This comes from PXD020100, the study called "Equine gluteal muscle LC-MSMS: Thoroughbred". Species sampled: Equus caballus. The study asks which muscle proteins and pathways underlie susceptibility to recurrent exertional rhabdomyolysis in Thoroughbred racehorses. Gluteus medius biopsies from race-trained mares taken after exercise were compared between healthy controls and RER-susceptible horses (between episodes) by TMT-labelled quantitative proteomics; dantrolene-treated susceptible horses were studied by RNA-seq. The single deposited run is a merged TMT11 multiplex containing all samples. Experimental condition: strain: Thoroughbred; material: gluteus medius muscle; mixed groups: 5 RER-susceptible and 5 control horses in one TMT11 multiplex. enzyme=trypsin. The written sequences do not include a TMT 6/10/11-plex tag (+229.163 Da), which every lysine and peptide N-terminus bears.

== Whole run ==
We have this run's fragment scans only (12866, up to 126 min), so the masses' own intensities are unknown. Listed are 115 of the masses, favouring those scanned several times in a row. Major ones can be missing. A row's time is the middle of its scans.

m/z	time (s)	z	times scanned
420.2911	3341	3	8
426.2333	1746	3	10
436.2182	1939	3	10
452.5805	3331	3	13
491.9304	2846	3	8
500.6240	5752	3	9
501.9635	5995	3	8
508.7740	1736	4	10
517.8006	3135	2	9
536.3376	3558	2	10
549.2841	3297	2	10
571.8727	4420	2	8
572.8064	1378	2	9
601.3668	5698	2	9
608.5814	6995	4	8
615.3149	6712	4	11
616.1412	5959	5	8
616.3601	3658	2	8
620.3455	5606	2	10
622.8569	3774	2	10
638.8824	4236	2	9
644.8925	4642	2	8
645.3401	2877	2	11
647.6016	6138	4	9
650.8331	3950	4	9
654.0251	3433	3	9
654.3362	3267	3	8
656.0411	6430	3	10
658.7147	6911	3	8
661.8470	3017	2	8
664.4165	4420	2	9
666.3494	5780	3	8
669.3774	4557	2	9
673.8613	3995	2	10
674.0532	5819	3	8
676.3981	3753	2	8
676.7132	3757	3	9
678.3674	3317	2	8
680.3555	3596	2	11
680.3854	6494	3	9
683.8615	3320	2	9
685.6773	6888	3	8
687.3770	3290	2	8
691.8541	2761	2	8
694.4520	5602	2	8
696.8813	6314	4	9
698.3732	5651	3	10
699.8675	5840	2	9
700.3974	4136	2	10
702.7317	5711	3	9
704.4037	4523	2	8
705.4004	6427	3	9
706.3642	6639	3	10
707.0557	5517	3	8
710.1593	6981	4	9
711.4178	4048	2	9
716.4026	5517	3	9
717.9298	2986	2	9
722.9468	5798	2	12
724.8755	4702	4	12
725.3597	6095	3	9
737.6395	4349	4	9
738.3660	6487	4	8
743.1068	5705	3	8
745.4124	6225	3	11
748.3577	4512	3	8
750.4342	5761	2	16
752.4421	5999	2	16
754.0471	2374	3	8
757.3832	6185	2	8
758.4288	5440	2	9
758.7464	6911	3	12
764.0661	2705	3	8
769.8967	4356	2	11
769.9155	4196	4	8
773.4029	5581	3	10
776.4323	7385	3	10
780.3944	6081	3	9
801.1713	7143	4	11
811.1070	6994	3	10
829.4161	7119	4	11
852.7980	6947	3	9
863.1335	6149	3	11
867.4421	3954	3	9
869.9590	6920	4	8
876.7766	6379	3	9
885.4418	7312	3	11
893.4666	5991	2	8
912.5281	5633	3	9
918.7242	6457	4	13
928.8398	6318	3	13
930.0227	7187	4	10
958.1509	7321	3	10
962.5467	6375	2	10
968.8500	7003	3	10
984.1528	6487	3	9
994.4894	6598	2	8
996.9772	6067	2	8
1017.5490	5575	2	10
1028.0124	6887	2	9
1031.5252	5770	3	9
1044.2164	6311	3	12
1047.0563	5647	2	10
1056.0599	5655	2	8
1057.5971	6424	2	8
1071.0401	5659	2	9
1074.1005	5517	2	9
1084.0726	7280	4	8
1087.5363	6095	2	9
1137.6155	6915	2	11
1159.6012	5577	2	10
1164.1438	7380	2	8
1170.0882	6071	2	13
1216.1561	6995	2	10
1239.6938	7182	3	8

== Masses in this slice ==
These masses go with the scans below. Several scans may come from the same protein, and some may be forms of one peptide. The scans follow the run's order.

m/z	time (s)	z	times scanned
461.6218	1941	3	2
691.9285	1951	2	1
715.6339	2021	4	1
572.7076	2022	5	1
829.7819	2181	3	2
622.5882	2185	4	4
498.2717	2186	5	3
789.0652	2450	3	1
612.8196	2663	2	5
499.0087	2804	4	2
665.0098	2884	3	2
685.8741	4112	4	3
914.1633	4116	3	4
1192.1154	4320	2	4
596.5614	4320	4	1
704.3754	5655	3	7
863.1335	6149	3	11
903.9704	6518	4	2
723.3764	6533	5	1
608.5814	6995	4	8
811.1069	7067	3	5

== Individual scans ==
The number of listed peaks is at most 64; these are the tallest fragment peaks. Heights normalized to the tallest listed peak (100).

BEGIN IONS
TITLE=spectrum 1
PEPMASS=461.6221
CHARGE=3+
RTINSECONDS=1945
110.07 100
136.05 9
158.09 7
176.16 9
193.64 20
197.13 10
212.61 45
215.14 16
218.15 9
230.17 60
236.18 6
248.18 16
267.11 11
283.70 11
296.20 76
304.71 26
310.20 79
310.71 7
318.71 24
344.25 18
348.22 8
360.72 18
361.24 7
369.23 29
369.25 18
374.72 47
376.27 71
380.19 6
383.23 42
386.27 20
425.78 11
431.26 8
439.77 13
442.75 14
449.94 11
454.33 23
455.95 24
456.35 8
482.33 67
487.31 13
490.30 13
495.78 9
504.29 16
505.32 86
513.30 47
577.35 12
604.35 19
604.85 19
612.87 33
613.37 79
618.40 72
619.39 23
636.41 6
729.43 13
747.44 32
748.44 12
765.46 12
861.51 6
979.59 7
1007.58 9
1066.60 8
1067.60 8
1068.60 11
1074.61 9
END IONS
Proposed peptide: RIHELEK
Match confidence: very high
Other contenders: none found
Matched peaks: immonium H = 110.07, y_2 = 505.32, b_3-NH3^2+ = 310.20, y_3 = 618.40, y_1 = 376.27, b_2-NH3 = 482.33, tag ion = 230.17, b_4-NH3^2+ = 374.72, b_4^2+ = 383.23, y_4 = 747.44, b_3^2+ = 318.71, precursor-NH3^3+ = 455.95, b_3-NH3 = 619.39, b_1^2+ = 193.64, b_1 = 386.27, b_6^2+ = 504.29, y_5^2+ = 442.75, y_2-H2O = 487.31, b_5^2+ = 439.77, y_4-H2O = 729.43, b_4 = 765.46, HE internal = 267.11, b_6-NH3^2+ = 495.78, b_6 = 1007.58, b_5-NH3^2+ = 431.26, a_6 = 979.59, b_5-NH3 = 861.51, b_3 = 636.41, IHE internal = 380.19

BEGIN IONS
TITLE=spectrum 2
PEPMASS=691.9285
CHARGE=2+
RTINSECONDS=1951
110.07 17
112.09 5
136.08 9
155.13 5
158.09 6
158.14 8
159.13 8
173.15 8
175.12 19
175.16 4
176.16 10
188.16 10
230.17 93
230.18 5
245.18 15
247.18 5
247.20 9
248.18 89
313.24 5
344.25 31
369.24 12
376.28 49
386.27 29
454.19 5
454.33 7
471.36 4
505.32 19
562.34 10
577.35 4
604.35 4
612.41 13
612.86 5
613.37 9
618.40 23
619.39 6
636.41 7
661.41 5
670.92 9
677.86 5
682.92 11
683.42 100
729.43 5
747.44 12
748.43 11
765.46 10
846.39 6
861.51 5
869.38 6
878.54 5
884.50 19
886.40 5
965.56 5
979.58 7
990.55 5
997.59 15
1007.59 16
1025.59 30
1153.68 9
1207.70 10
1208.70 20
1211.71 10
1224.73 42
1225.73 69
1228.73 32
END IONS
Same neutral mass as scan 1, in a different charge state and at about the same time. Shared peaks include scan 1's b_1, b_3, b_4, b_6, y_1, y_2, y_3 and y_4.
Proposed peptide: RIHELEK
Match confidence: very high
Other contenders: none found
Matched peaks: precursor-NH3^2+ = 683.42, tag ion = 230.17, y_1 = 376.28, b_1 = 386.27, y_3 = 618.40, y_2 = 505.32, y_5 = 884.50, immonium H = 110.07, b_6 = 1007.59, y_6 = 997.59, y_4 = 747.44, b_4-NH3 = 748.43, precursor-H2O^2+ = 682.92, b_4 = 765.46, y_6-H2O = 979.58, b_3 = 636.41, b_3-NH3 = 619.39, b_6-NH3 = 990.55, immonium R-NH3 = 112.09, y_4-H2O = 729.43, b_5-NH3 = 861.51, b_5 = 878.54, a_2 = 471.36

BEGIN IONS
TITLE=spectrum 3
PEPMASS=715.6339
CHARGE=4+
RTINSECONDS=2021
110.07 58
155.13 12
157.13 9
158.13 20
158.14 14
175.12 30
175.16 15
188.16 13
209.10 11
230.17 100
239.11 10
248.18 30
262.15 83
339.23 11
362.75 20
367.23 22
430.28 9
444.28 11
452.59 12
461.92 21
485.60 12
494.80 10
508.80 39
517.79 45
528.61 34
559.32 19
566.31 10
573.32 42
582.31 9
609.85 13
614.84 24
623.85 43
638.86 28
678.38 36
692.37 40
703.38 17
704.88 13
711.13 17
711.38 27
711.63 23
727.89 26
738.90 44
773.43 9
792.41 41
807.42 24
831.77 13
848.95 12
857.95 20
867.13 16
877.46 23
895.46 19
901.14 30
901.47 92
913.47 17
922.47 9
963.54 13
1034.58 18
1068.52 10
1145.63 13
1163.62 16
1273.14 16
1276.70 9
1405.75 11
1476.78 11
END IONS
Proposed peptide: HKYEETHAELEASQKESR
Match confidence: very high
Other contenders: none found
Matched peaks: tag ion = 230.17, y_2 = 262.15, immonium H = 110.07, y_7^2+ = 517.79, y_11^2+ = 738.90, b_6^2+ = 623.85, b_5^2+ = 573.32, b_9^2+ = 792.41, b_7^2+ = 692.37, b_4^2+ = 508.80, b_9^3+ = 528.61, y_1 = 175.12, y_9^2+ = 638.86, precursor-NH3^4+ = 711.38, b_8^2+ = 727.89, y_12^2+ = 807.42, b_6-H2O^2+ = 614.84, precursor-NH3^4+ isotope = 711.63, b_1 = 367.23, b_7^3+ = 461.92, y_13^2+ = 857.95, b_2^2+ = 362.75, y_7 = 1034.58, precursor-H2O^4+ = 711.13, b_11^2+ = 913.47, y_10^2+ = 703.38, y_8 = 1163.62, b_5 = 1145.63, y_6 = 963.54, y_17^3+ = 831.77, b_8^3+ = 485.60, b_10^2+ = 848.95, y_11 = 1476.78, HA internal = 209.10, b_3^2+ = 444.28, y_10 = 1405.75, a_1 = 339.23, b_10^3+ = 566.31, y_16^2+ = 1068.52, TH internal = 239.11, y_14^2+ = 922.47, y_9 = 1276.70, y_8^2+ = 582.31

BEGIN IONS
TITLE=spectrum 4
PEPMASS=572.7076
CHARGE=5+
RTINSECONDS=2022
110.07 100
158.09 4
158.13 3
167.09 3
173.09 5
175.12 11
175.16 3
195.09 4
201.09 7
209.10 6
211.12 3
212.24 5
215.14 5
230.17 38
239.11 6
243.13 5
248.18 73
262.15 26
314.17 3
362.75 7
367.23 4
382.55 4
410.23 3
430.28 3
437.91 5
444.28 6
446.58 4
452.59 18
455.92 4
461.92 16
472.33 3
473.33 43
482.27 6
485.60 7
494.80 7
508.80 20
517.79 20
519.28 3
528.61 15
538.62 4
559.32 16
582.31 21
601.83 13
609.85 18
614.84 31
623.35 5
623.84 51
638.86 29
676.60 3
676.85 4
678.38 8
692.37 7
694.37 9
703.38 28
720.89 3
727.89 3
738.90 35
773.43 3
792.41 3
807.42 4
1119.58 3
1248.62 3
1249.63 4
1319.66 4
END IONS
The same neutral mass as scan 3, at another charge and at about the same time. Shared peaks include that scan's y_1, y_2, y_7^2+, y_8^2+, y_9^2+, y_10^2+, y_11^2+ and y_12^2+.
Proposed peptide: HKYEETHAELEASQKESR
Match confidence: very high
Other contenders: none found
Matched peaks: immonium H = 110.07, b_6^2+ = 623.84, tag ion = 230.17, y_11^2+ = 738.90, b_6-H2O^2+ = 614.84, y_9^2+ = 638.86, y_10^2+ = 703.38, y_2 = 262.15, y_8^2+ = 582.31, y_7^2+ = 517.79, b_4^2+ = 508.80, b_7^3+ = 461.92, b_9^3+ = 528.61, y_1 = 175.12, y_10-H2O^2+ = 694.37, b_2^2+ = 362.75, b_7^2+ = 692.37, AE internal = 201.09, b_8^3+ = 485.60, y_6^2+ = 482.27, TH internal = 239.11, b_3^2+ = 444.28, HA internal = 209.10, EL-CO internal = 215.14, EL internal = 243.13, AE-CO internal = 173.09, b_1 = 367.23, y_12^3+ = 538.62, y_1-NH3 = 158.09, y_12^2+ = 807.42, b_5^3+ = 382.55, TH-CO internal = 211.12, AEL internal = 314.17, b_9^2+ = 792.41, b_8^2+ = 727.89

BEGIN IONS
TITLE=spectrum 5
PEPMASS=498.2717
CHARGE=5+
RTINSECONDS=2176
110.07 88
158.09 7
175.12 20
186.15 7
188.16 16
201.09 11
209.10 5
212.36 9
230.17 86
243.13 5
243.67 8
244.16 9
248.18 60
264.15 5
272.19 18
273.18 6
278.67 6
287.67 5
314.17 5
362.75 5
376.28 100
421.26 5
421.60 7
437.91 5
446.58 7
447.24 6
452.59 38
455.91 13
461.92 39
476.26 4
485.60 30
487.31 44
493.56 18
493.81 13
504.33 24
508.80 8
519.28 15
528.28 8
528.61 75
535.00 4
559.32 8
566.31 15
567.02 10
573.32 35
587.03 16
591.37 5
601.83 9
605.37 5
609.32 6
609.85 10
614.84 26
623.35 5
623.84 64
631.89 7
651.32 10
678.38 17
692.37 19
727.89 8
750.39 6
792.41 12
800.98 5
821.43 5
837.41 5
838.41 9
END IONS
Compared with scan 4, this peptide measures about 372.18 Da lighter. Shared peaks include scan 4's b_4^2+, b_6^2+, b_7^2+, b_7^3+, b_8^2+, b_8^3+, b_9^2+ and b_9^3+.
Proposed peptide: HKYEETHAELEASQK
Match confidence: very high
Other contenders: none found
Matched peaks: y_1 = 376.28, immonium H = 110.07, tag ion = 230.17, b_9^3+ = 528.61, b_6^2+ = 623.84, y_2-NH3 = 487.31, b_7^3+ = 461.92, b_5^2+ = 573.32, b_8^3+ = 485.60, b_6-H2O^2+ = 614.84, y_2 = 504.33, b_7^2+ = 692.37, b_10^3+ = 566.31, b_9^2+ = 792.41, AE internal = 201.09, y_2-NH3^2+ = 244.16, b_4^2+ = 508.80, b_8^2+ = 727.89, b_11^3+ = 609.32, y_3 = 591.37, EL internal = 243.13, b_2^2+ = 362.75, AEL internal = 314.17, y_3-NH3^2+ = 287.67, HA internal = 209.10

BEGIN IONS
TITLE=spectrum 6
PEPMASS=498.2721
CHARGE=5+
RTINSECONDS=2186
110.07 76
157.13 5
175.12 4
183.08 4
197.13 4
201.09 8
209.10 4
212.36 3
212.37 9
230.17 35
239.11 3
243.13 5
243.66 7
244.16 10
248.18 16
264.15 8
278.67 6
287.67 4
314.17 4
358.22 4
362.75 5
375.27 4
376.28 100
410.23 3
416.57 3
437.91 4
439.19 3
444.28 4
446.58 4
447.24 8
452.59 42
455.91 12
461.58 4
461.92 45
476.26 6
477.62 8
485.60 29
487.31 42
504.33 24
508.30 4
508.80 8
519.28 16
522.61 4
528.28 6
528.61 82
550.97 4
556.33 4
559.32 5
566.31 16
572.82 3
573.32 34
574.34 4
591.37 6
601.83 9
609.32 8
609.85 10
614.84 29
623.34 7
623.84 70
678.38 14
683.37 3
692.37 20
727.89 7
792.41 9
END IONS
The same precursor as scan 5 and at about the same time. Recurring here: scan 5's b_8^3+, b_9^2+, b_9^3+, b_10^3+, b_11^3+, y_1, y_2 and y_3.
Proposed peptide: HKYEETHAELEASQK
Match confidence: very high
Other contenders: none found
Matched peaks: y_1 = 376.28, b_9^3+ = 528.61, immonium H = 110.07, b_6^2+ = 623.84, b_7^3+ = 461.92, y_2-NH3 = 487.31, tag ion = 230.17, b_5^2+ = 573.32, b_6-H2O^2+ = 614.84, b_8^3+ = 485.60, y_2 = 504.33, b_7^2+ = 692.37, b_10^3+ = 566.31, y_2-NH3^2+ = 244.16, b_9^2+ = 792.41, b_11^3+ = 609.32, b_4^2+ = 508.80, AE internal = 201.09, b_8^2+ = 727.89, y_3 = 591.37, b_2^2+ = 362.75, EL internal = 243.13, HA internal = 209.10, AEL internal = 314.17, y_3-NH3 = 574.34, AE-H2O internal = 183.08, y_3-NH3^2+ = 287.67, b_3^2+ = 444.28, TH internal = 239.11, ETHA internal = 439.19, b_7-H2O^2+ = 683.37

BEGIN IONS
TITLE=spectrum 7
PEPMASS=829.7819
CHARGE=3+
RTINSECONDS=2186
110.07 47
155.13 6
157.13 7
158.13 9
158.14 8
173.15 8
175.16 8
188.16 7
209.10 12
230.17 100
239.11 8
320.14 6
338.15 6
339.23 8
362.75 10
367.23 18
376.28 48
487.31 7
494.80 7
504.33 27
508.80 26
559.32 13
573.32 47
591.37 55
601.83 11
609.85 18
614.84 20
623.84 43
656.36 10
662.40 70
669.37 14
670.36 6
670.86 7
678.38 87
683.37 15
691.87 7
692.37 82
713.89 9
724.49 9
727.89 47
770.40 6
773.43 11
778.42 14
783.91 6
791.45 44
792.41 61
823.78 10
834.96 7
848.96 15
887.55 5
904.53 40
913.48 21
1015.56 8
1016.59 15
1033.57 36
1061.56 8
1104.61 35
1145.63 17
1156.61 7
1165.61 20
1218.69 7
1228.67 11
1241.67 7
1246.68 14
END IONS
The same neutral mass as scan 6, at another charge and at about the same time. Recurring here: scan 6's b_5^2+, b_6^2+, b_7^2+, b_8^2+, b_9^2+, y_1, y_2 and y_3.
Proposed peptide: HKYEETHAELEASQK
Match confidence: very high
Other contenders: none found
Matched peaks: tag ion = 230.17, b_7^2+ = 692.37, y_4 = 662.40, b_9^2+ = 792.41, y_3 = 591.37, y_1 = 376.28, immonium H = 110.07, b_8^2+ = 727.89, b_5^2+ = 573.32, y_5 = 791.45, b_6^2+ = 623.84, y_6 = 904.53, y_7 = 1033.57, y_8 = 1104.61, y_2 = 504.33, b_4^2+ = 508.80, b_11^2+ = 913.48, b_6-H2O^2+ = 614.84, b_1 = 367.23, b_5 = 1145.63, b_7-H2O^2+ = 683.37, b_10^2+ = 848.96, b_4 = 1016.59, b_6 = 1246.68, HA internal = 209.10, y_5-H2O = 773.43, b_6-H2O = 1228.67, b_2^2+ = 362.75, precursor-H2O^3+ = 823.78, b_2 = 724.49, TH internal = 239.11, a_1 = 339.23, y_7-H2O = 1015.56, y_9 = 1241.67, y_2-NH3 = 487.31, a_6 = 1218.69, HAE-H2O internal = 320.14, HAE internal = 338.15, b_3 = 887.55

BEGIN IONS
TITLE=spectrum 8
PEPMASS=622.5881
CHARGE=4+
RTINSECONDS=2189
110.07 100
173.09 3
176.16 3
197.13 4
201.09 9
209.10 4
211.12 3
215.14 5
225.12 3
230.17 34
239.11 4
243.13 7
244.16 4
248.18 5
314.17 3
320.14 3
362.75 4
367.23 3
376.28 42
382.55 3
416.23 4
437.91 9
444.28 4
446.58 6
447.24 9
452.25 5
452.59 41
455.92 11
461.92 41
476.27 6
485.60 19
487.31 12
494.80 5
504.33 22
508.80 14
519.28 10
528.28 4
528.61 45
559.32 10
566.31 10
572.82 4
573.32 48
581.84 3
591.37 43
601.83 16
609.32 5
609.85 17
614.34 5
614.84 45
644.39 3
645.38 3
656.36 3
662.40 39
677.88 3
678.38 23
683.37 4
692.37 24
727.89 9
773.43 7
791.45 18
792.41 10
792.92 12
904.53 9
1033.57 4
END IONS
The same neutral mass as scan 7, at another charge and at about the same time. Shared peaks include that scan's b_8^2+, y_1, y_2, y_3, y_4, y_5, y_6 and y_7.
Proposed peptide: HKYEETHAELEASQK
Match confidence: very high
Other contenders: none found
Matched peaks: immonium H = 110.07, b_5^2+ = 573.32, b_9^3+ = 528.61, b_6-H2O^2+ = 614.84, y_3 = 591.37, y_1 = 376.28, b_7^3+ = 461.92, y_4 = 662.40, tag ion = 230.17, b_7^2+ = 692.37, y_2 = 504.33, b_8^3+ = 485.60, y_5 = 791.45, b_4^2+ = 508.80, y_2-NH3 = 487.31, b_10^3+ = 566.31, b_8^2+ = 727.89, AE internal = 201.09, y_6 = 904.53, y_5-H2O = 773.43, EL internal = 243.13, EL-CO internal = 215.14, b_11^3+ = 609.32, y_7 = 1033.57, b_7-H2O^2+ = 683.37, y_2-NH3^2+ = 244.16, b_6^3+ = 416.23, HA internal = 209.10, TH internal = 239.11, b_2^2+ = 362.75, b_3^2+ = 444.28, TH-CO internal = 211.12, b_1 = 367.23, EL-H2O internal = 225.12, b_5^3+ = 382.55, AE-CO internal = 173.09, y_4-H2O = 644.39, y_4-NH3 = 645.38, AEL internal = 314.17

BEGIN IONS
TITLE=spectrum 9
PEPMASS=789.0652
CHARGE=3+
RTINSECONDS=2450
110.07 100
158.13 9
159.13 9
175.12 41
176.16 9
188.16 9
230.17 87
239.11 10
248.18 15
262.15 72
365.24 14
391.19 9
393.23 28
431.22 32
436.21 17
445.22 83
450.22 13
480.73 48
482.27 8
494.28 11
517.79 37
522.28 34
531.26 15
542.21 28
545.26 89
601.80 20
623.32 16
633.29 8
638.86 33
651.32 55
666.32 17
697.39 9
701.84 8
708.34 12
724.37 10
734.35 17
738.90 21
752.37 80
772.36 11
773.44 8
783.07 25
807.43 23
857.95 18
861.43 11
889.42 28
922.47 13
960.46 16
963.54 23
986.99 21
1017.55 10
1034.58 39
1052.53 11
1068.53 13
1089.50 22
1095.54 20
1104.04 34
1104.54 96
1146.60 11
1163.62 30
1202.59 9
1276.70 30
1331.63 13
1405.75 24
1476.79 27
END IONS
Relative to scan 4, this peptide measures about 494.33 Da lighter. Shared peaks include scan 4's y_1, y_2, y_6^2+, y_7^2+, y_9^2+, y_11^2+ and y_12^2+. Moved by the same mass, divided by the ion's charge: scan 4's b_7^2+ to 445.22 (b_5^2+ here), b_8^2+ to 480.73 (b_6^2+ here), b_9^2+ to 545.26 (b_7^2+ here).
Proposed peptide: YEETHAELEASQKESR
Match confidence: very high
Other contenders: none found
Matched peaks: immonium H = 110.07, b_7^2+ = 545.26, tag ion = 230.17, b_5^2+ = 445.22, b_4 = 752.37, y_2 = 262.15, b_3 = 651.32, b_6^2+ = 480.73, y_1 = 175.12, y_7 = 1034.58, y_7^2+ = 517.79, b_2 = 522.28, y_9^2+ = 638.86, y_8 = 1163.62, y_9 = 1276.70, b_1 = 393.23, b_5 = 889.42, y_11 = 1476.79, precursor-H2O^3+ = 783.07, y_10 = 1405.75, y_6 = 963.54, y_12^2+ = 807.43, b_7 = 1089.50, y_11^2+ = 738.90, y_15^2+ = 986.99, b_8^2+ = 601.80, y_13^2+ = 857.95, b_5-H2O^2+ = 436.21, b_4-H2O = 734.35, b_9^2+ = 666.32, a_3 = 623.32, b_6 = 960.46, a_1 = 365.24, b_9 = 1331.63, y_14^2+ = 922.47, y_8-NH3 = 1146.60, b_14^2+ = 1052.53, a_2 = 494.28, a_5 = 861.43, y_7-NH3 = 1017.55, TH internal = 239.11, a_4 = 724.37, b_8 = 1202.59, y_3 = 391.19, y_6^2+ = 482.27, b_10^2+ = 701.84

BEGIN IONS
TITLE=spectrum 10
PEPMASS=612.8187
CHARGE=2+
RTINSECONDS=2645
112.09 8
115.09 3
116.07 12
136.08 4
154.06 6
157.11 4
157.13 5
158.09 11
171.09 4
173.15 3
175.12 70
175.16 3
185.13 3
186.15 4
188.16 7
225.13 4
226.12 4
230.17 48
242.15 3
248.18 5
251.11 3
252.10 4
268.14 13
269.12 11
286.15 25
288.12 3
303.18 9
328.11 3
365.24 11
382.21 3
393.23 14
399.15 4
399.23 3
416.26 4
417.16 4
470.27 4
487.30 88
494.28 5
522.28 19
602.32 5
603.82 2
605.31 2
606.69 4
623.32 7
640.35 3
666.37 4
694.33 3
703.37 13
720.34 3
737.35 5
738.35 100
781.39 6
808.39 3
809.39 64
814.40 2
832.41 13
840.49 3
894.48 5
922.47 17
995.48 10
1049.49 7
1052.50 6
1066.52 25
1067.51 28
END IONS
Proposed peptide: YETDAIQR
Match confidence: very high
Other contenders: none found
Matched peaks: b_4 = 738.35, y_4 = 487.30, y_1 = 175.12, b_5 = 809.39, tag ion = 230.17, y_2-NH3 = 286.15, b_2 = 522.28, b_6 = 922.47, b_1 = 393.23, y_6 = 703.37, y_7 = 832.41, y_1-NH3 = 158.09, a_1 = 365.24, y_2 = 303.18, immonium R-NH3 = 112.09, b_3 = 623.32, a_5 = 781.39, y_5 = 602.32, a_2 = 494.28, a_6 = 894.48, AI-CO internal = 157.13, ETDA internal = 417.16, immonium Y = 136.08, y_1-H2O = 157.11, y_3 = 416.26, y_4-NH3 = 470.27, IQ internal = 242.15, b_4-H2O = 720.34, y_3-NH3 = 399.23, AI internal = 185.13, TDA internal = 288.12, b_3-H2O = 605.31, precursor-H2O^2+ = 603.82, y_7-H2O = 814.40

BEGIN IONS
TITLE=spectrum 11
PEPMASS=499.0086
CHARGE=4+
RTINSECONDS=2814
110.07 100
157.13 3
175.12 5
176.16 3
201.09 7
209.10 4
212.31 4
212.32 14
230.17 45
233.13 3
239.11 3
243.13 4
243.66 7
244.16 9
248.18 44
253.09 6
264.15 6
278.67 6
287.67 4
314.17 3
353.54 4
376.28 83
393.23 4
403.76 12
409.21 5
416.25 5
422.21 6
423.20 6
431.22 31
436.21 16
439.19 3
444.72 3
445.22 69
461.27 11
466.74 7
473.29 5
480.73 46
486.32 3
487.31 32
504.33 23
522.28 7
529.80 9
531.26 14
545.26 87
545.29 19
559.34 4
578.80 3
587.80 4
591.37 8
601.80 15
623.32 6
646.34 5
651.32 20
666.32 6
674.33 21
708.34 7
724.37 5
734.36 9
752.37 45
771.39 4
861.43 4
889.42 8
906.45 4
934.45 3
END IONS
Against scan 9, the neutral mass is about 372.17 Da lighter. Shared peaks include scan 9's b_3, b_4, b_5, b_5^2+, b_6^2+, b_7^2+, b_8^2+ and b_9^2+. Shifted by that mass: scan 9's y_6 to 591.37 (y_3 here).
Proposed peptide: YEETHAELEASQK
Match confidence: very high
Other contenders: none found
Matched peaks: immonium H = 110.07, b_7^2+ = 545.26, y_1 = 376.28, b_5^2+ = 445.22, b_6^2+ = 480.73, tag ion = 230.17, b_4 = 752.37, y_2-NH3 = 487.31, y_2 = 504.33, b_3 = 651.32, b_5-H2O^2+ = 436.21, b_8^2+ = 601.80, b_4-H2O = 734.36, y_2-NH3^2+ = 244.16, y_3 = 591.37, b_5 = 889.42, AE internal = 201.09, b_2 = 522.28, b_9^2+ = 666.32, a_3 = 623.32, a_4 = 724.37, HA internal = 209.10, a_5 = 861.43, EL internal = 243.13, b_1 = 393.23, y_3-NH3^2+ = 287.67, TH internal = 239.11, ETHA internal = 439.19, y_2-H2O = 486.32, AEL internal = 314.17

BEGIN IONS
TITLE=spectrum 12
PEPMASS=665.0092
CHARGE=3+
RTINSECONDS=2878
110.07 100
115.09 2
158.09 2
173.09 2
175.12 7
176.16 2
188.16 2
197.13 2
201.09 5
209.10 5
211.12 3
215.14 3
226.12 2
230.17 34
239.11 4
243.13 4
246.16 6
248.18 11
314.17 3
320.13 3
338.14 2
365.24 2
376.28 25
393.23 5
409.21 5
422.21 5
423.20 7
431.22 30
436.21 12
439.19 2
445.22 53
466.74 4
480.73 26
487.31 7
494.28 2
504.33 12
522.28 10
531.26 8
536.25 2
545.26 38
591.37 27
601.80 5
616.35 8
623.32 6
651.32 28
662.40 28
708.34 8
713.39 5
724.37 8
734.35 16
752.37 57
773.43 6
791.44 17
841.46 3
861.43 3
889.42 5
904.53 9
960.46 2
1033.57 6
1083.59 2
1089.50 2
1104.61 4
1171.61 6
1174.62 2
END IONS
The same neutral mass as scan 11, at another charge. The peaks in common include scan 11's b_5, b_5^2+, b_6^2+, b_7^2+, b_8^2+, y_1, y_2 and y_3.
Proposed peptide: YEETHAELEASQK
Match confidence: very high
Other contenders: none found
Matched peaks: immonium H = 110.07, b_4 = 752.37, b_5^2+ = 445.22, b_7^2+ = 545.26, tag ion = 230.17, b_3 = 651.32, y_4 = 662.40, y_3 = 591.37, b_6^2+ = 480.73, y_1 = 376.28, y_5 = 791.44, b_4-H2O = 734.35, b_5-H2O^2+ = 436.21, y_2 = 504.33, b_2 = 522.28, y_6 = 904.53, a_4 = 724.37, y_2-NH3 = 487.31, y_7 = 1033.57, a_3 = 623.32, y_5-H2O = 773.43, b_8^2+ = 601.80, b_5 = 889.42, AE internal = 201.09, HA internal = 209.10, b_1 = 393.23, y_8 = 1104.61, EL internal = 243.13, TH internal = 239.11, a_5 = 861.43, AEL internal = 314.17, HAE-H2O internal = 320.13, TH-CO internal = 211.12, EL-CO internal = 215.14, a_1 = 365.24, ETHA internal = 439.19, b_6 = 960.46, a_2 = 494.28, b_7-H2O^2+ = 536.25, HAE internal = 338.14, b_7 = 1089.50, AE-CO internal = 173.09

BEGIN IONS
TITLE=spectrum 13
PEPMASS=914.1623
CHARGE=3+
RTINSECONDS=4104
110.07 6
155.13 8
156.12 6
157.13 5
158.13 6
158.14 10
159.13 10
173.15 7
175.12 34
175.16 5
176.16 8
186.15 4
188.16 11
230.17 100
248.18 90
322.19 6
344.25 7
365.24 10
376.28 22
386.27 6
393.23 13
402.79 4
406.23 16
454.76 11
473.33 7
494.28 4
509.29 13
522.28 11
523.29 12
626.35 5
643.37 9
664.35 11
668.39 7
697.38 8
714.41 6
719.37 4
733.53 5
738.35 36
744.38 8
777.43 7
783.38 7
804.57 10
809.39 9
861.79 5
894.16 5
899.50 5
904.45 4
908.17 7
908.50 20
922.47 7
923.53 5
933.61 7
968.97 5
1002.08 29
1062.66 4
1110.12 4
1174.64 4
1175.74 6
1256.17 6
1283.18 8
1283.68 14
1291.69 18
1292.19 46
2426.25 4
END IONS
Relative to scan 10, the neutral mass is about 1515.84 Da heavier. The peaks in common include scan 10's b_1, b_2, b_4, b_5 and b_6.
Proposed peptide: YETDAIQRTEELEEAKK
Match confidence: very high
Other contenders: none found
Matched peaks: tag ion = 230.17, b_4 = 738.35, y_13^2+ = 1002.08, y_1 = 376.28, precursor-NH3^3+ = 908.50, b_1 = 393.23, b_2 = 522.28, y_3 = 804.57, a_1 = 365.24, b_5 = 809.39, y_4 = 933.61, b_6 = 922.47, b_11^2+ = 783.38, precursor-H2O^3+ = 908.17, y_6 = 1175.74, y_2 = 733.53, b_14^2+ = 968.97, y_3^2+ = 402.79, y_15^2+ = 1110.12, y_5 = 1062.66, a_2 = 494.28, b_13^2+ = 904.45, y_16^2+ = 1174.64

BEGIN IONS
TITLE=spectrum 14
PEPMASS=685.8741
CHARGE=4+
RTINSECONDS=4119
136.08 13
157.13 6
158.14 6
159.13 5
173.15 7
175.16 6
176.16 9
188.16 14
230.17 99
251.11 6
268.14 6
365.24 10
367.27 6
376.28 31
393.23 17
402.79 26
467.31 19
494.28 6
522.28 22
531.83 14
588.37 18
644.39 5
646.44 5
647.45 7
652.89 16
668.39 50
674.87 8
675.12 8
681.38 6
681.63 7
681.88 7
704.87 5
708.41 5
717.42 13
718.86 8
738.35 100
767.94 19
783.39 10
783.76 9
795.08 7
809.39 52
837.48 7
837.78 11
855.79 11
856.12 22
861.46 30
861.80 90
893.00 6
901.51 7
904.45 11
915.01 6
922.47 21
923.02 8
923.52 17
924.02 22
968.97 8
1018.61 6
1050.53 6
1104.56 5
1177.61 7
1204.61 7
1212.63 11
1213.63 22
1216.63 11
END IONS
Same neutral mass as scan 13, in a different charge state and at about the same time. Recurring here: scan 13's b_4, b_5, b_6, b_11^2+, b_13^2+, b_14^2+, y_1 and y_3^2+.
Proposed peptide: YETDAIQRTEELEEAKK
Match confidence: very high
Other contenders: none found
Matched peaks: b_4 = 738.35, tag ion = 230.17, b_5 = 809.39, y_13^3+ = 668.39, y_1 = 376.28, y_3^2+ = 402.79, b_2 = 522.28, b_6 = 922.47, y_9^2+ = 767.94, y_4^2+ = 467.31, y_6^2+ = 588.37, b_1 = 393.23, y_7^2+ = 652.89, y_5^2+ = 531.83, y_8^2+ = 717.42, immonium Y = 136.08, b_13^2+ = 904.45, a_1 = 365.24, b_11^2+ = 783.39, b_14^2+ = 968.97, b_10^2+ = 718.86, precursor-NH3^4+ = 681.63, y_10-NH3^2+ = 837.48, precursor-NH3^4+ isotope = 681.88, y_11-NH3^2+ = 901.51, precursor-H2O^4+ = 681.38, a_2 = 494.28, y_2^2+ = 367.27, b_7 = 1050.53, y_8-H2O^2+ = 708.41

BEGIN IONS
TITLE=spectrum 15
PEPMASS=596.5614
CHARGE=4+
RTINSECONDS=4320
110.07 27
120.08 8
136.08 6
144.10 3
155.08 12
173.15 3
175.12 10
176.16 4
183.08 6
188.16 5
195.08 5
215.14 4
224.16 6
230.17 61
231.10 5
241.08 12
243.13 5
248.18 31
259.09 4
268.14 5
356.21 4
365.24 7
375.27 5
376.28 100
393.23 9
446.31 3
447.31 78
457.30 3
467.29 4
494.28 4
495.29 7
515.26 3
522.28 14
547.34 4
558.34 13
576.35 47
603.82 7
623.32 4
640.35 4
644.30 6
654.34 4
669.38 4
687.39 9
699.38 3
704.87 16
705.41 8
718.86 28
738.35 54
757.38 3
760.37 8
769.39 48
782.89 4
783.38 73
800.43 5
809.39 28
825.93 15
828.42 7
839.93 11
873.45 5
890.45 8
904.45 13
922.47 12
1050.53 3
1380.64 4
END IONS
Relative to scan 13, this peptide measures about 357.25 Da lighter. Shared peaks include scan 13's b_1, b_2, b_4, b_5, b_6, b_11^2+, b_13^2+ and y_1. Shifted by that mass, divided by the ion's charge: that scan's y_3 to 447.31 (y_2 here), y_3^2+ to 224.16 (y_2^2+ here), y_4 to 576.35 (y_3 here).
Proposed peptide: YETDAIQRTEELEEAK
Match confidence: very high
Other contenders: none found
Matched peaks: y_1 = 376.28, y_2 = 447.31, b_11^2+ = 783.38, tag ion = 230.17, b_4 = 738.35, y_3 = 576.35, b_5 = 809.39, b_10^2+ = 718.86, b_2 = 522.28, b_13^2+ = 904.45, y_3-H2O = 558.34, EE-H2O internal = 241.08, b_6 = 922.47, b_12^2+ = 839.93, b_1 = 393.23, y_4-H2O = 687.39, a_1 = 365.24, b_8^2+ = 603.82, immonium Y = 136.08, y_2^2+ = 224.16, ET internal = 231.10, EL internal = 243.13, EE internal = 259.09, b_3 = 623.32, EL-CO internal = 215.14, a_2 = 494.28, b_9^2+ = 654.34, QRTE internal = 515.26, b_7 = 1050.53

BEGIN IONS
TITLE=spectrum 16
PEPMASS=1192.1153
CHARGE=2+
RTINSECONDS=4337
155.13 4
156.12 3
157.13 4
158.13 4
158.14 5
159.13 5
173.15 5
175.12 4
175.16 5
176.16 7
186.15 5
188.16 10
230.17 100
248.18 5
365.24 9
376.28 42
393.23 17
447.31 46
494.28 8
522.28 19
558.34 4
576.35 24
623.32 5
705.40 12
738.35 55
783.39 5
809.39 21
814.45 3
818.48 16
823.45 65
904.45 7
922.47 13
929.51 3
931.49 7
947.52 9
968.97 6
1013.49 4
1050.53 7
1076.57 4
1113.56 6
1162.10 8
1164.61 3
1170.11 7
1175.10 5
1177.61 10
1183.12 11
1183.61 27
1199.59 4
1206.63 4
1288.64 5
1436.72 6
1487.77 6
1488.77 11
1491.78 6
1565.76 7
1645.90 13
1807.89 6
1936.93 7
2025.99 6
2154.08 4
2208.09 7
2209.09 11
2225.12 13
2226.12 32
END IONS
The same neutral mass as scan 15, at another charge and at about the same time. Shared peaks include that scan's b_5, b_6, b_7, b_11^2+, b_13^2+, y_1, y_2 and y_3.
Proposed peptide: YETDAIQRTEELEEAK
Match confidence: very high
Other contenders: none found
Matched peaks: tag ion = 230.17, y_12^2+ = 823.45, b_4 = 738.35, y_2 = 447.31, y_1 = 376.28, precursor-NH3^2+ = 1183.61, y_3 = 576.35, b_5 = 809.39, b_2 = 522.28, b_1 = 393.23, y_5 = 818.48, b_6 = 922.47, y_12 = 1645.90, y_4 = 705.40, precursor-H2O^2+ = 1183.12, y_8 = 1177.61, y_6 = 947.52, a_1 = 365.24, a_2 = 494.28, b_13^2+ = 904.45, b_14 = 1936.93, y_14^2+ = 931.49, b_7 = 1050.53, b_11 = 1565.76, b_14^2+ = 968.97, b_13 = 1807.89, b_10 = 1436.72, b_11^2+ = 783.39, b_3 = 623.32, y_3-H2O = 558.34, y_7 = 1076.57, b_8 = 1206.63, y_12-H2O^2+ = 814.45, y_6-H2O = 929.51

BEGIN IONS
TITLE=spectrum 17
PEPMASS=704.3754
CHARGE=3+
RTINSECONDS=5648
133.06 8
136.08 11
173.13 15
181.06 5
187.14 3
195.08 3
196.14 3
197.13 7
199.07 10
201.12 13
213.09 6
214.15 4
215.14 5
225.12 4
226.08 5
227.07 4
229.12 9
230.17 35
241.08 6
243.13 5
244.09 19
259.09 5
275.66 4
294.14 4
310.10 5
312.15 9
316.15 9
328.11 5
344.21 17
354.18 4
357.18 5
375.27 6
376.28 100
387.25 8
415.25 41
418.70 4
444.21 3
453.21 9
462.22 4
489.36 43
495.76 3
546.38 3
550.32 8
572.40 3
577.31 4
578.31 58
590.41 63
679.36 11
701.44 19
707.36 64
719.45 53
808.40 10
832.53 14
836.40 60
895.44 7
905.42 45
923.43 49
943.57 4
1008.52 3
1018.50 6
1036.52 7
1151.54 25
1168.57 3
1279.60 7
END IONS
Proposed peptide: NAYEESLDQLETLK
Match confidence: very high
Other contenders: none found
Matched peaks: y_1 = 376.28, b_4 = 707.36, y_3 = 590.41, b_5 = 836.40, b_3 = 578.31, y_4 = 719.45, b_6 = 923.43, b_6-H2O = 905.42, y_2 = 489.36, b_2 = 415.25, tag ion = 230.17, b_8 = 1151.54, DQ internal = 244.09, y_4-H2O = 701.44, b_1 = 344.21, SL-CO internal = 173.13, y_5 = 832.53, SL internal = 201.12, immonium Y = 136.08, a_4 = 679.36, a_5 = 808.40, LD internal = 229.12, SLD internal = 316.15, a_3 = 550.32, a_2 = 387.25, TL-H2O internal = 197.13, a_6 = 895.44, b_7 = 1036.52, b_9 = 1279.60, b_7-H2O = 1018.50, EE-H2O internal = 241.08, LE internal = 243.13, TL internal = 215.14, LDQ internal = 357.18, EE internal = 259.09, y_6-NH3 = 943.57, LE-H2O internal = 225.12, SLDQ internal = 444.21, a_7 = 1008.52, TL-CO internal = 187.14, y_3-H2O = 572.40

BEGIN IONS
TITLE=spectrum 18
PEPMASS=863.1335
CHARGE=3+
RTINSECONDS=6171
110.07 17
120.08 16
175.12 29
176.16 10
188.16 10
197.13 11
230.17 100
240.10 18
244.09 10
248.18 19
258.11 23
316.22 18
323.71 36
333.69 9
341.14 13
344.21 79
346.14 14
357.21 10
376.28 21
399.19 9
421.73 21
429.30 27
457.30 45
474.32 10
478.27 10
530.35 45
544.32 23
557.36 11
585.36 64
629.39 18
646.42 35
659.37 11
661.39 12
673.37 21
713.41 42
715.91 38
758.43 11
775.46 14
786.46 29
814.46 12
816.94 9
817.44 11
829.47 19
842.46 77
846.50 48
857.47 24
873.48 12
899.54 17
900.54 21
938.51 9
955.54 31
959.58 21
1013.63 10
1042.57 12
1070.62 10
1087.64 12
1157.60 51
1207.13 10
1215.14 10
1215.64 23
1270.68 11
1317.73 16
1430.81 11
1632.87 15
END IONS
Proposed peptide: NLQQEISDLTEQIAEGGKR
Match confidence: very high
Other contenders: none found
Matched peaks: tag ion = 230.17, b_1 = 344.21, b_5 = 842.46, b_3 = 585.36, b_8 = 1157.60, y_6 = 846.50, b_2 = 457.30, b_4 = 713.41, y_11^2+ = 715.91, y_4^2+ = 323.71, y_4 = 646.42, b_6 = 955.54, y_1 = 175.12, a_2 = 429.30, precursor-NH3^3+ = 857.47, y_8^2+ = 544.32, QE internal = 258.11, y_7 = 959.58, y_6-NH3 = 829.47, y_4-NH3 = 629.39, a_1 = 316.22, QE-H2O internal = 240.10, y_10 = 1317.73, y_13 = 1632.87, y_5 = 775.46, y_8 = 1087.64, y_14^2+ = 873.48, b_7 = 1042.57, a_5 = 814.46, y_5-NH3 = 758.43, y_11 = 1430.81, y_13^2+ isotope = 817.44, a_3 = 557.36, b_9 = 1270.68, y_10^2+ = 659.37, EGG internal = 244.09, y_8-NH3 = 1070.62, b_6-NH3 = 938.51, y_13^2+ = 816.94

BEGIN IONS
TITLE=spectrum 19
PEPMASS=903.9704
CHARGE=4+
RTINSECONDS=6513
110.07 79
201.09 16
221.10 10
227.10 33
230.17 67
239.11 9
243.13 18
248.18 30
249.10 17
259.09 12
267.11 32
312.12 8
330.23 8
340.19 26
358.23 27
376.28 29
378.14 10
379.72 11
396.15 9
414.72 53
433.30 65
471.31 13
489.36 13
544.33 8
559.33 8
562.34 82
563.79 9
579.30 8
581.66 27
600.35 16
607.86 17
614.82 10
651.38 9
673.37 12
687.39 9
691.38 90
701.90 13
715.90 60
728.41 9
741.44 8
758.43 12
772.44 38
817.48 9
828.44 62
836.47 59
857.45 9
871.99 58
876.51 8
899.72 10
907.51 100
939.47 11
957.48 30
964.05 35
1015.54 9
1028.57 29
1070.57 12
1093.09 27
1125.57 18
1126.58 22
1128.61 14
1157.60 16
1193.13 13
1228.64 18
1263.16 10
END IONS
Proposed peptide: QIEQEKSEIQAALEEAEASLEHEEGK
Match confidence: very high
Other contenders: none found
Matched peaks: b_12^2+ = 907.51, y_4 = 691.38, y_3 = 562.34, immonium H = 110.07, tag ion = 230.17, y_2 = 433.30, y_5 = 828.44, b_8^2+ = 715.90, b_10^2+ = 836.47, b_11^2+ = 871.99, y_5^2+ = 414.72, b_9^2+ = 772.44, b_13^2+ = 964.05, EH internal = 267.11, y_6 = 957.48, y_1 = 376.28, b_14^2+ = 1028.57, b_1 = 358.23, b_15^2+ = 1093.09, IE internal = 243.13, y_9 = 1228.64, b_6^2+ = 607.86, EH-H2O internal = 249.10, b_3 = 600.35, y_8 = 1157.60, EA internal = 201.09, b_16^2+ = 1128.61, b_17^2+ = 1193.13, b_2 = 471.31, y_4-H2O = 673.37, y_7 = 1070.57, EE internal = 259.09, y_6-H2O = 939.47, b_19-H2O^2+ = 1263.16, EHE-H2O internal = 378.14, precursor-NH3^4+ = 899.72, y_9^2+ = 614.82, b_5 = 857.45, EH-CO internal = 239.11, b_7^2+ = 651.38, b_4 = 728.41, EHE internal = 396.15, y_3-H2O = 544.33, a_1 = 330.23, y_8^2+ = 579.30

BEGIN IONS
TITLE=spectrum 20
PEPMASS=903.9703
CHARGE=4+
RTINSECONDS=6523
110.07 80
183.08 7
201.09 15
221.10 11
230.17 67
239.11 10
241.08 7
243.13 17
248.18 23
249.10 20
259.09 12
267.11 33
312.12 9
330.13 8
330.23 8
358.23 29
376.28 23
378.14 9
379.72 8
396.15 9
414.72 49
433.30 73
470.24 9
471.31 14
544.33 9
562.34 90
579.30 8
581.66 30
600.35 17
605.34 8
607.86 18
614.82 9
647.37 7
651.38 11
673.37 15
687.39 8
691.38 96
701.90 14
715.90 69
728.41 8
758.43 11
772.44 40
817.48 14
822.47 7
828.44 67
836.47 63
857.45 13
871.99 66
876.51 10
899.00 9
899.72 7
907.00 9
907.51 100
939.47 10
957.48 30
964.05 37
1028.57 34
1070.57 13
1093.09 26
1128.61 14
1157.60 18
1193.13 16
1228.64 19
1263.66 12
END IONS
Same precursor as scan 19 and at about the same time. Shared peaks include that scan's y_5, y_5^2+, y_6, y_7, y_8, y_8^2+, y_9 and y_9^2+.
Proposed peptide: QIEQEKSEIQAALEEAEASLEHEEGK
Match confidence: very high
Other contenders: none found
Matched peaks: b_12^2+ = 907.51, y_4 = 691.38, y_3 = 562.34, immonium H = 110.07, y_2 = 433.30, b_8^2+ = 715.90, tag ion = 230.17, y_5 = 828.44, b_11^2+ = 871.99, b_10^2+ = 836.47, y_5^2+ = 414.72, b_9^2+ = 772.44, b_13^2+ = 964.05, b_14^2+ = 1028.57, EH internal = 267.11, y_6 = 957.48, b_1 = 358.23, b_15^2+ = 1093.09, y_1 = 376.28, EH-H2O internal = 249.10, y_9 = 1228.64, y_8 = 1157.60, b_6^2+ = 607.86, IE internal = 243.13, b_3 = 600.35, b_17^2+ = 1193.13, EA internal = 201.09, y_4-H2O = 673.37, b_2 = 471.31, b_16^2+ = 1128.61, y_7 = 1070.57, b_5 = 857.45, b_19-NH3^2+ = 1263.66, EE internal = 259.09, b_7^2+ = 651.38, y_6-H2O = 939.47, EH-CO internal = 239.11, EHE-H2O internal = 378.14, b_12-NH3^2+ = 899.00, y_3-H2O = 544.33, y_9^2+ = 614.82, y_6-H2O^2+ = 470.24, EHE internal = 396.15, EEA-H2O internal = 312.12, y_8^2+ = 579.30, a_1 = 330.23, b_4 = 728.41, EEA internal = 330.13, EA-H2O internal = 183.08, EE-H2O internal = 241.08, precursor-NH3^4+ = 899.72

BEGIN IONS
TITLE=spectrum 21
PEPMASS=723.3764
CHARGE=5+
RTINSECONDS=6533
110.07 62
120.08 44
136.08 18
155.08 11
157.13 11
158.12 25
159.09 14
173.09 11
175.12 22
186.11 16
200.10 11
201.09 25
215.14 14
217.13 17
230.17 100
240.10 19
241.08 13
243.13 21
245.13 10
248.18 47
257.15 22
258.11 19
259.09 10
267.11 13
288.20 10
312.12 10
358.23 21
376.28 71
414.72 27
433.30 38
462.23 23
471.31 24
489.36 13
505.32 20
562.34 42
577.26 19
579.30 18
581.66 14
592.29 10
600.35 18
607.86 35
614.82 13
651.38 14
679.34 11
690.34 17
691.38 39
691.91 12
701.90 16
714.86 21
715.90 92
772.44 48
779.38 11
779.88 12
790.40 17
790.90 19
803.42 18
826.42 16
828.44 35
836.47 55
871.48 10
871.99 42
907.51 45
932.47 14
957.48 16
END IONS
The same neutral mass as scan 20, in a different charge state and at about the same time. Recurring here: scan 20's y_2, y_3, y_4, y_5, y_5^2+, y_6, y_8^2+ and y_9^2+.
Proposed peptide: QIEQEKSEIQAALEEAEASLEHEEGK
Match confidence: very high
Other contenders: none found
Matched peaks: tag ion = 230.17, b_8^2+ = 715.90, y_1 = 376.28, immonium H = 110.07, b_10^2+ = 836.47, b_9^2+ = 772.44, b_12^2+ = 907.51, y_3 = 562.34, b_11^2+ = 871.99, y_4 = 691.38, y_2 = 433.30, y_5 = 828.44, b_6^2+ = 607.86, y_5^2+ = 414.72, EA internal = 201.09, b_2 = 471.31, b_1 = 358.23, IE internal = 243.13, y_11^2+ = 714.86, EQ internal = 258.11, EQ-H2O internal = 240.10, b_3 = 600.35, y_8^2+ = 579.30, y_6 = 957.48, b_7^2+ = 651.38, IE-CO internal = 215.14, y_9^2+ = 614.82, EE-H2O internal = 241.08, EH internal = 267.11, y_12^2+ isotope = 779.88, EA-CO internal = 173.09, y_10^2+ = 679.34, QA internal = 200.10, y_12^2+ = 779.38, EE internal = 259.09

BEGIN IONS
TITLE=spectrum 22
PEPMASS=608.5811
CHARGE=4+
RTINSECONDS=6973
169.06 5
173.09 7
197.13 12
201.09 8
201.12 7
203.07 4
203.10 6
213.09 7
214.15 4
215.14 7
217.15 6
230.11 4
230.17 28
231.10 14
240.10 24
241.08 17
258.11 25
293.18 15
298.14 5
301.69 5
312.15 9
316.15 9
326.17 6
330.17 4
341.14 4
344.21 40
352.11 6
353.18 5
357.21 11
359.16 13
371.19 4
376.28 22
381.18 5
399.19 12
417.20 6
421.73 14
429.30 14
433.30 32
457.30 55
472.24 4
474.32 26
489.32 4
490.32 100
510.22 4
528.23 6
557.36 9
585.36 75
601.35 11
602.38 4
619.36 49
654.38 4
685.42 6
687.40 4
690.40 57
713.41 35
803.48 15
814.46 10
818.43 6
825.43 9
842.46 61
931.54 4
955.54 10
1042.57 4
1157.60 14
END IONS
Against scan 18, this peptide measures about 156.08 Da lighter. Recurring here: scan 18's b_1, b_2, b_3, b_4, b_5, b_6, b_7 and b_8. Shifted by that mass: that scan's y_7 to 803.48 (y_6 here), y_8 to 931.54 (y_7 here).
Proposed peptide: NLQQEISDLTEQIAEGGK
Match confidence: very high
Other contenders: none found
Matched peaks: y_3 = 490.32, b_3 = 585.36, b_5 = 842.46, y_5 = 690.40, b_2 = 457.30, y_4 = 619.36, b_1 = 344.21, b_4 = 713.41, y_2 = 433.30, tag ion = 230.17, QE internal = 258.11, QE-H2O internal = 240.10, y_1 = 376.28, y_6 = 803.48, b_8 = 1157.60, a_2 = 429.30, TE internal = 231.10, TEQ internal = 359.16, LT-H2O internal = 197.13, y_4-H2O = 601.35, a_5 = 814.46, b_6 = 955.54, ISD internal = 316.15, a_3 = 557.36, b_5-NH3 = 825.43, EIS-H2O internal = 312.15, AE internal = 201.09, TE-H2O internal = 213.09, AE-CO internal = 173.09, LT internal = 215.14, IS internal = 201.12, SDLT internal = 417.20, y_2^2+ = 217.15, TE-CO internal = 203.10, a_4 = 685.42, QEI-H2O internal = 353.18, ISD-H2O internal = 298.14, b_7 = 1042.57, y_7 = 931.54, SD internal = 203.07, TEQ-H2O internal = 341.14, QEI internal = 371.19, EIS internal = 330.17, LTEQ internal = 472.24, QE-CO internal = 230.11

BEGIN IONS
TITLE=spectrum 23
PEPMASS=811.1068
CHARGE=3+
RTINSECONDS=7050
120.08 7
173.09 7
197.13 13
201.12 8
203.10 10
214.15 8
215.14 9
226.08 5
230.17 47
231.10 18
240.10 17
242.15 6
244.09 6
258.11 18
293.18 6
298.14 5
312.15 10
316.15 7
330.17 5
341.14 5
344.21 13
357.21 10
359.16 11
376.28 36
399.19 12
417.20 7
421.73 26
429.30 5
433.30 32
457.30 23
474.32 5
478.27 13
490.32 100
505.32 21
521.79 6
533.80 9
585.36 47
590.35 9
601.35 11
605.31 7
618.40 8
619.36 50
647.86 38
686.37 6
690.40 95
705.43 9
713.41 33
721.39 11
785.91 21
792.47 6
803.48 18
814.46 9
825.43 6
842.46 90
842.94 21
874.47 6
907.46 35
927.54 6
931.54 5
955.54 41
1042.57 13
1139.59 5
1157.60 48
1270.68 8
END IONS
The same neutral mass as scan 22, at another charge. The peaks in common include scan 22's b_8, y_1, y_2, y_3, y_4, y_5, y_6 and y_7.
Proposed peptide: NLQQEISDLTEQIAEGGK
Match confidence: very high
Other contenders: none found
Matched peaks: y_3 = 490.32, y_5 = 690.40, b_5 = 842.46, y_4 = 619.36, b_8 = 1157.60, b_3 = 585.36, tag ion = 230.17, b_6 = 955.54, y_1 = 376.28, b_4 = 713.41, y_2 = 433.30, b_2 = 457.30, QE internal = 258.11, y_6 = 803.48, TE internal = 231.10, QE-H2O internal = 240.10, b_1 = 344.21, LT-H2O internal = 197.13, b_7 = 1042.57, y_4-H2O = 601.35, TEQ internal = 359.16, EIS-H2O internal = 312.15, TE-CO internal = 203.10, LT internal = 215.14, a_5 = 814.46, b_9 = 1270.68, IS internal = 201.12, LQ-CO internal = 214.15, ISD internal = 316.15, SDLT internal = 417.20, y_8-H2O^2+ = 521.79, a_6 = 927.54, y_11-H2O^2+ = 686.37, b_5-NH3 = 825.43, LQ internal = 242.15, EGG internal = 244.09, y_7 = 931.54, EGG-H2O internal = 226.08, b_8-H2O = 1139.59, TEQ-H2O internal = 341.14, ISD-H2O internal = 298.14, a_2 = 429.30, EIS internal = 330.17

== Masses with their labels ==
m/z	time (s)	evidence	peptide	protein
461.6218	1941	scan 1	RIHELEK	MYH1 (or a close relative)
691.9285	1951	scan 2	RIHELEK	MYH1 (or a close relative)
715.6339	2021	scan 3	HKYEETHAELEASQKESR	MYH1
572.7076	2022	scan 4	HKYEETHAELEASQKESR	MYH1
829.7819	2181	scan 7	HKYEETHAELEASQK	MYH1
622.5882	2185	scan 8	HKYEETHAELEASQK	MYH1
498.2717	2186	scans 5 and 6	HKYEETHAELEASQK	MYH1
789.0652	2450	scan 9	YEETHAELEASQKESR	MYH1
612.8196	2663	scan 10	YETDAIQR	MYH1 (or a close relative)
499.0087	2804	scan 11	YEETHAELEASQK	MYH1 (or a close relative)
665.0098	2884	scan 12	YEETHAELEASQK	MYH1 (or a close relative)
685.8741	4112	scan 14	YETDAIQRTEELEEAKK	MYH1 (or a close relative)
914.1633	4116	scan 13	YETDAIQRTEELEEAKK	MYH1 (or a close relative)
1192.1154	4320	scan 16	YETDAIQRTEELEEAK	MYH1 (or a close relative)
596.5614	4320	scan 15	YETDAIQRTEELEEAK	MYH1 (or a close relative)
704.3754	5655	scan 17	NAYEESLDQLETLK	MYH1 (or a close relative)
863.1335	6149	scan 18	NLQQEISDLTEQIAEGGKR	MYH1 (or a close relative)
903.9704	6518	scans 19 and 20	QIEQEKSEIQAALEEAEASLEHEEGK	MYH1
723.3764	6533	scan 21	QIEQEKSEIQAALEEAEASLEHEEGK	MYH1
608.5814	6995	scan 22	NLQQEISDLTEQIAEGGK	MYH1 (or a close relative)
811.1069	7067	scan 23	NLQQEISDLTEQIAEGGK	MYH1 (or a close relative)

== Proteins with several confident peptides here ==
- Scans 1, 2, 3, 4, 5, 6, 7, 8, 9, 10, 11, 12, 13, 14, 15, 16, 17, 18, 19, 20, 21, 22 and 23: 12 peptides of Myosin-1 (MYH1, Q8MJV0). These scans cover residues 1378-1394, 1461-1478, 1489-1502, 1507-1531 and 1535-1560 of its 1938 residues. 8 of the peptides could also come from a close relative.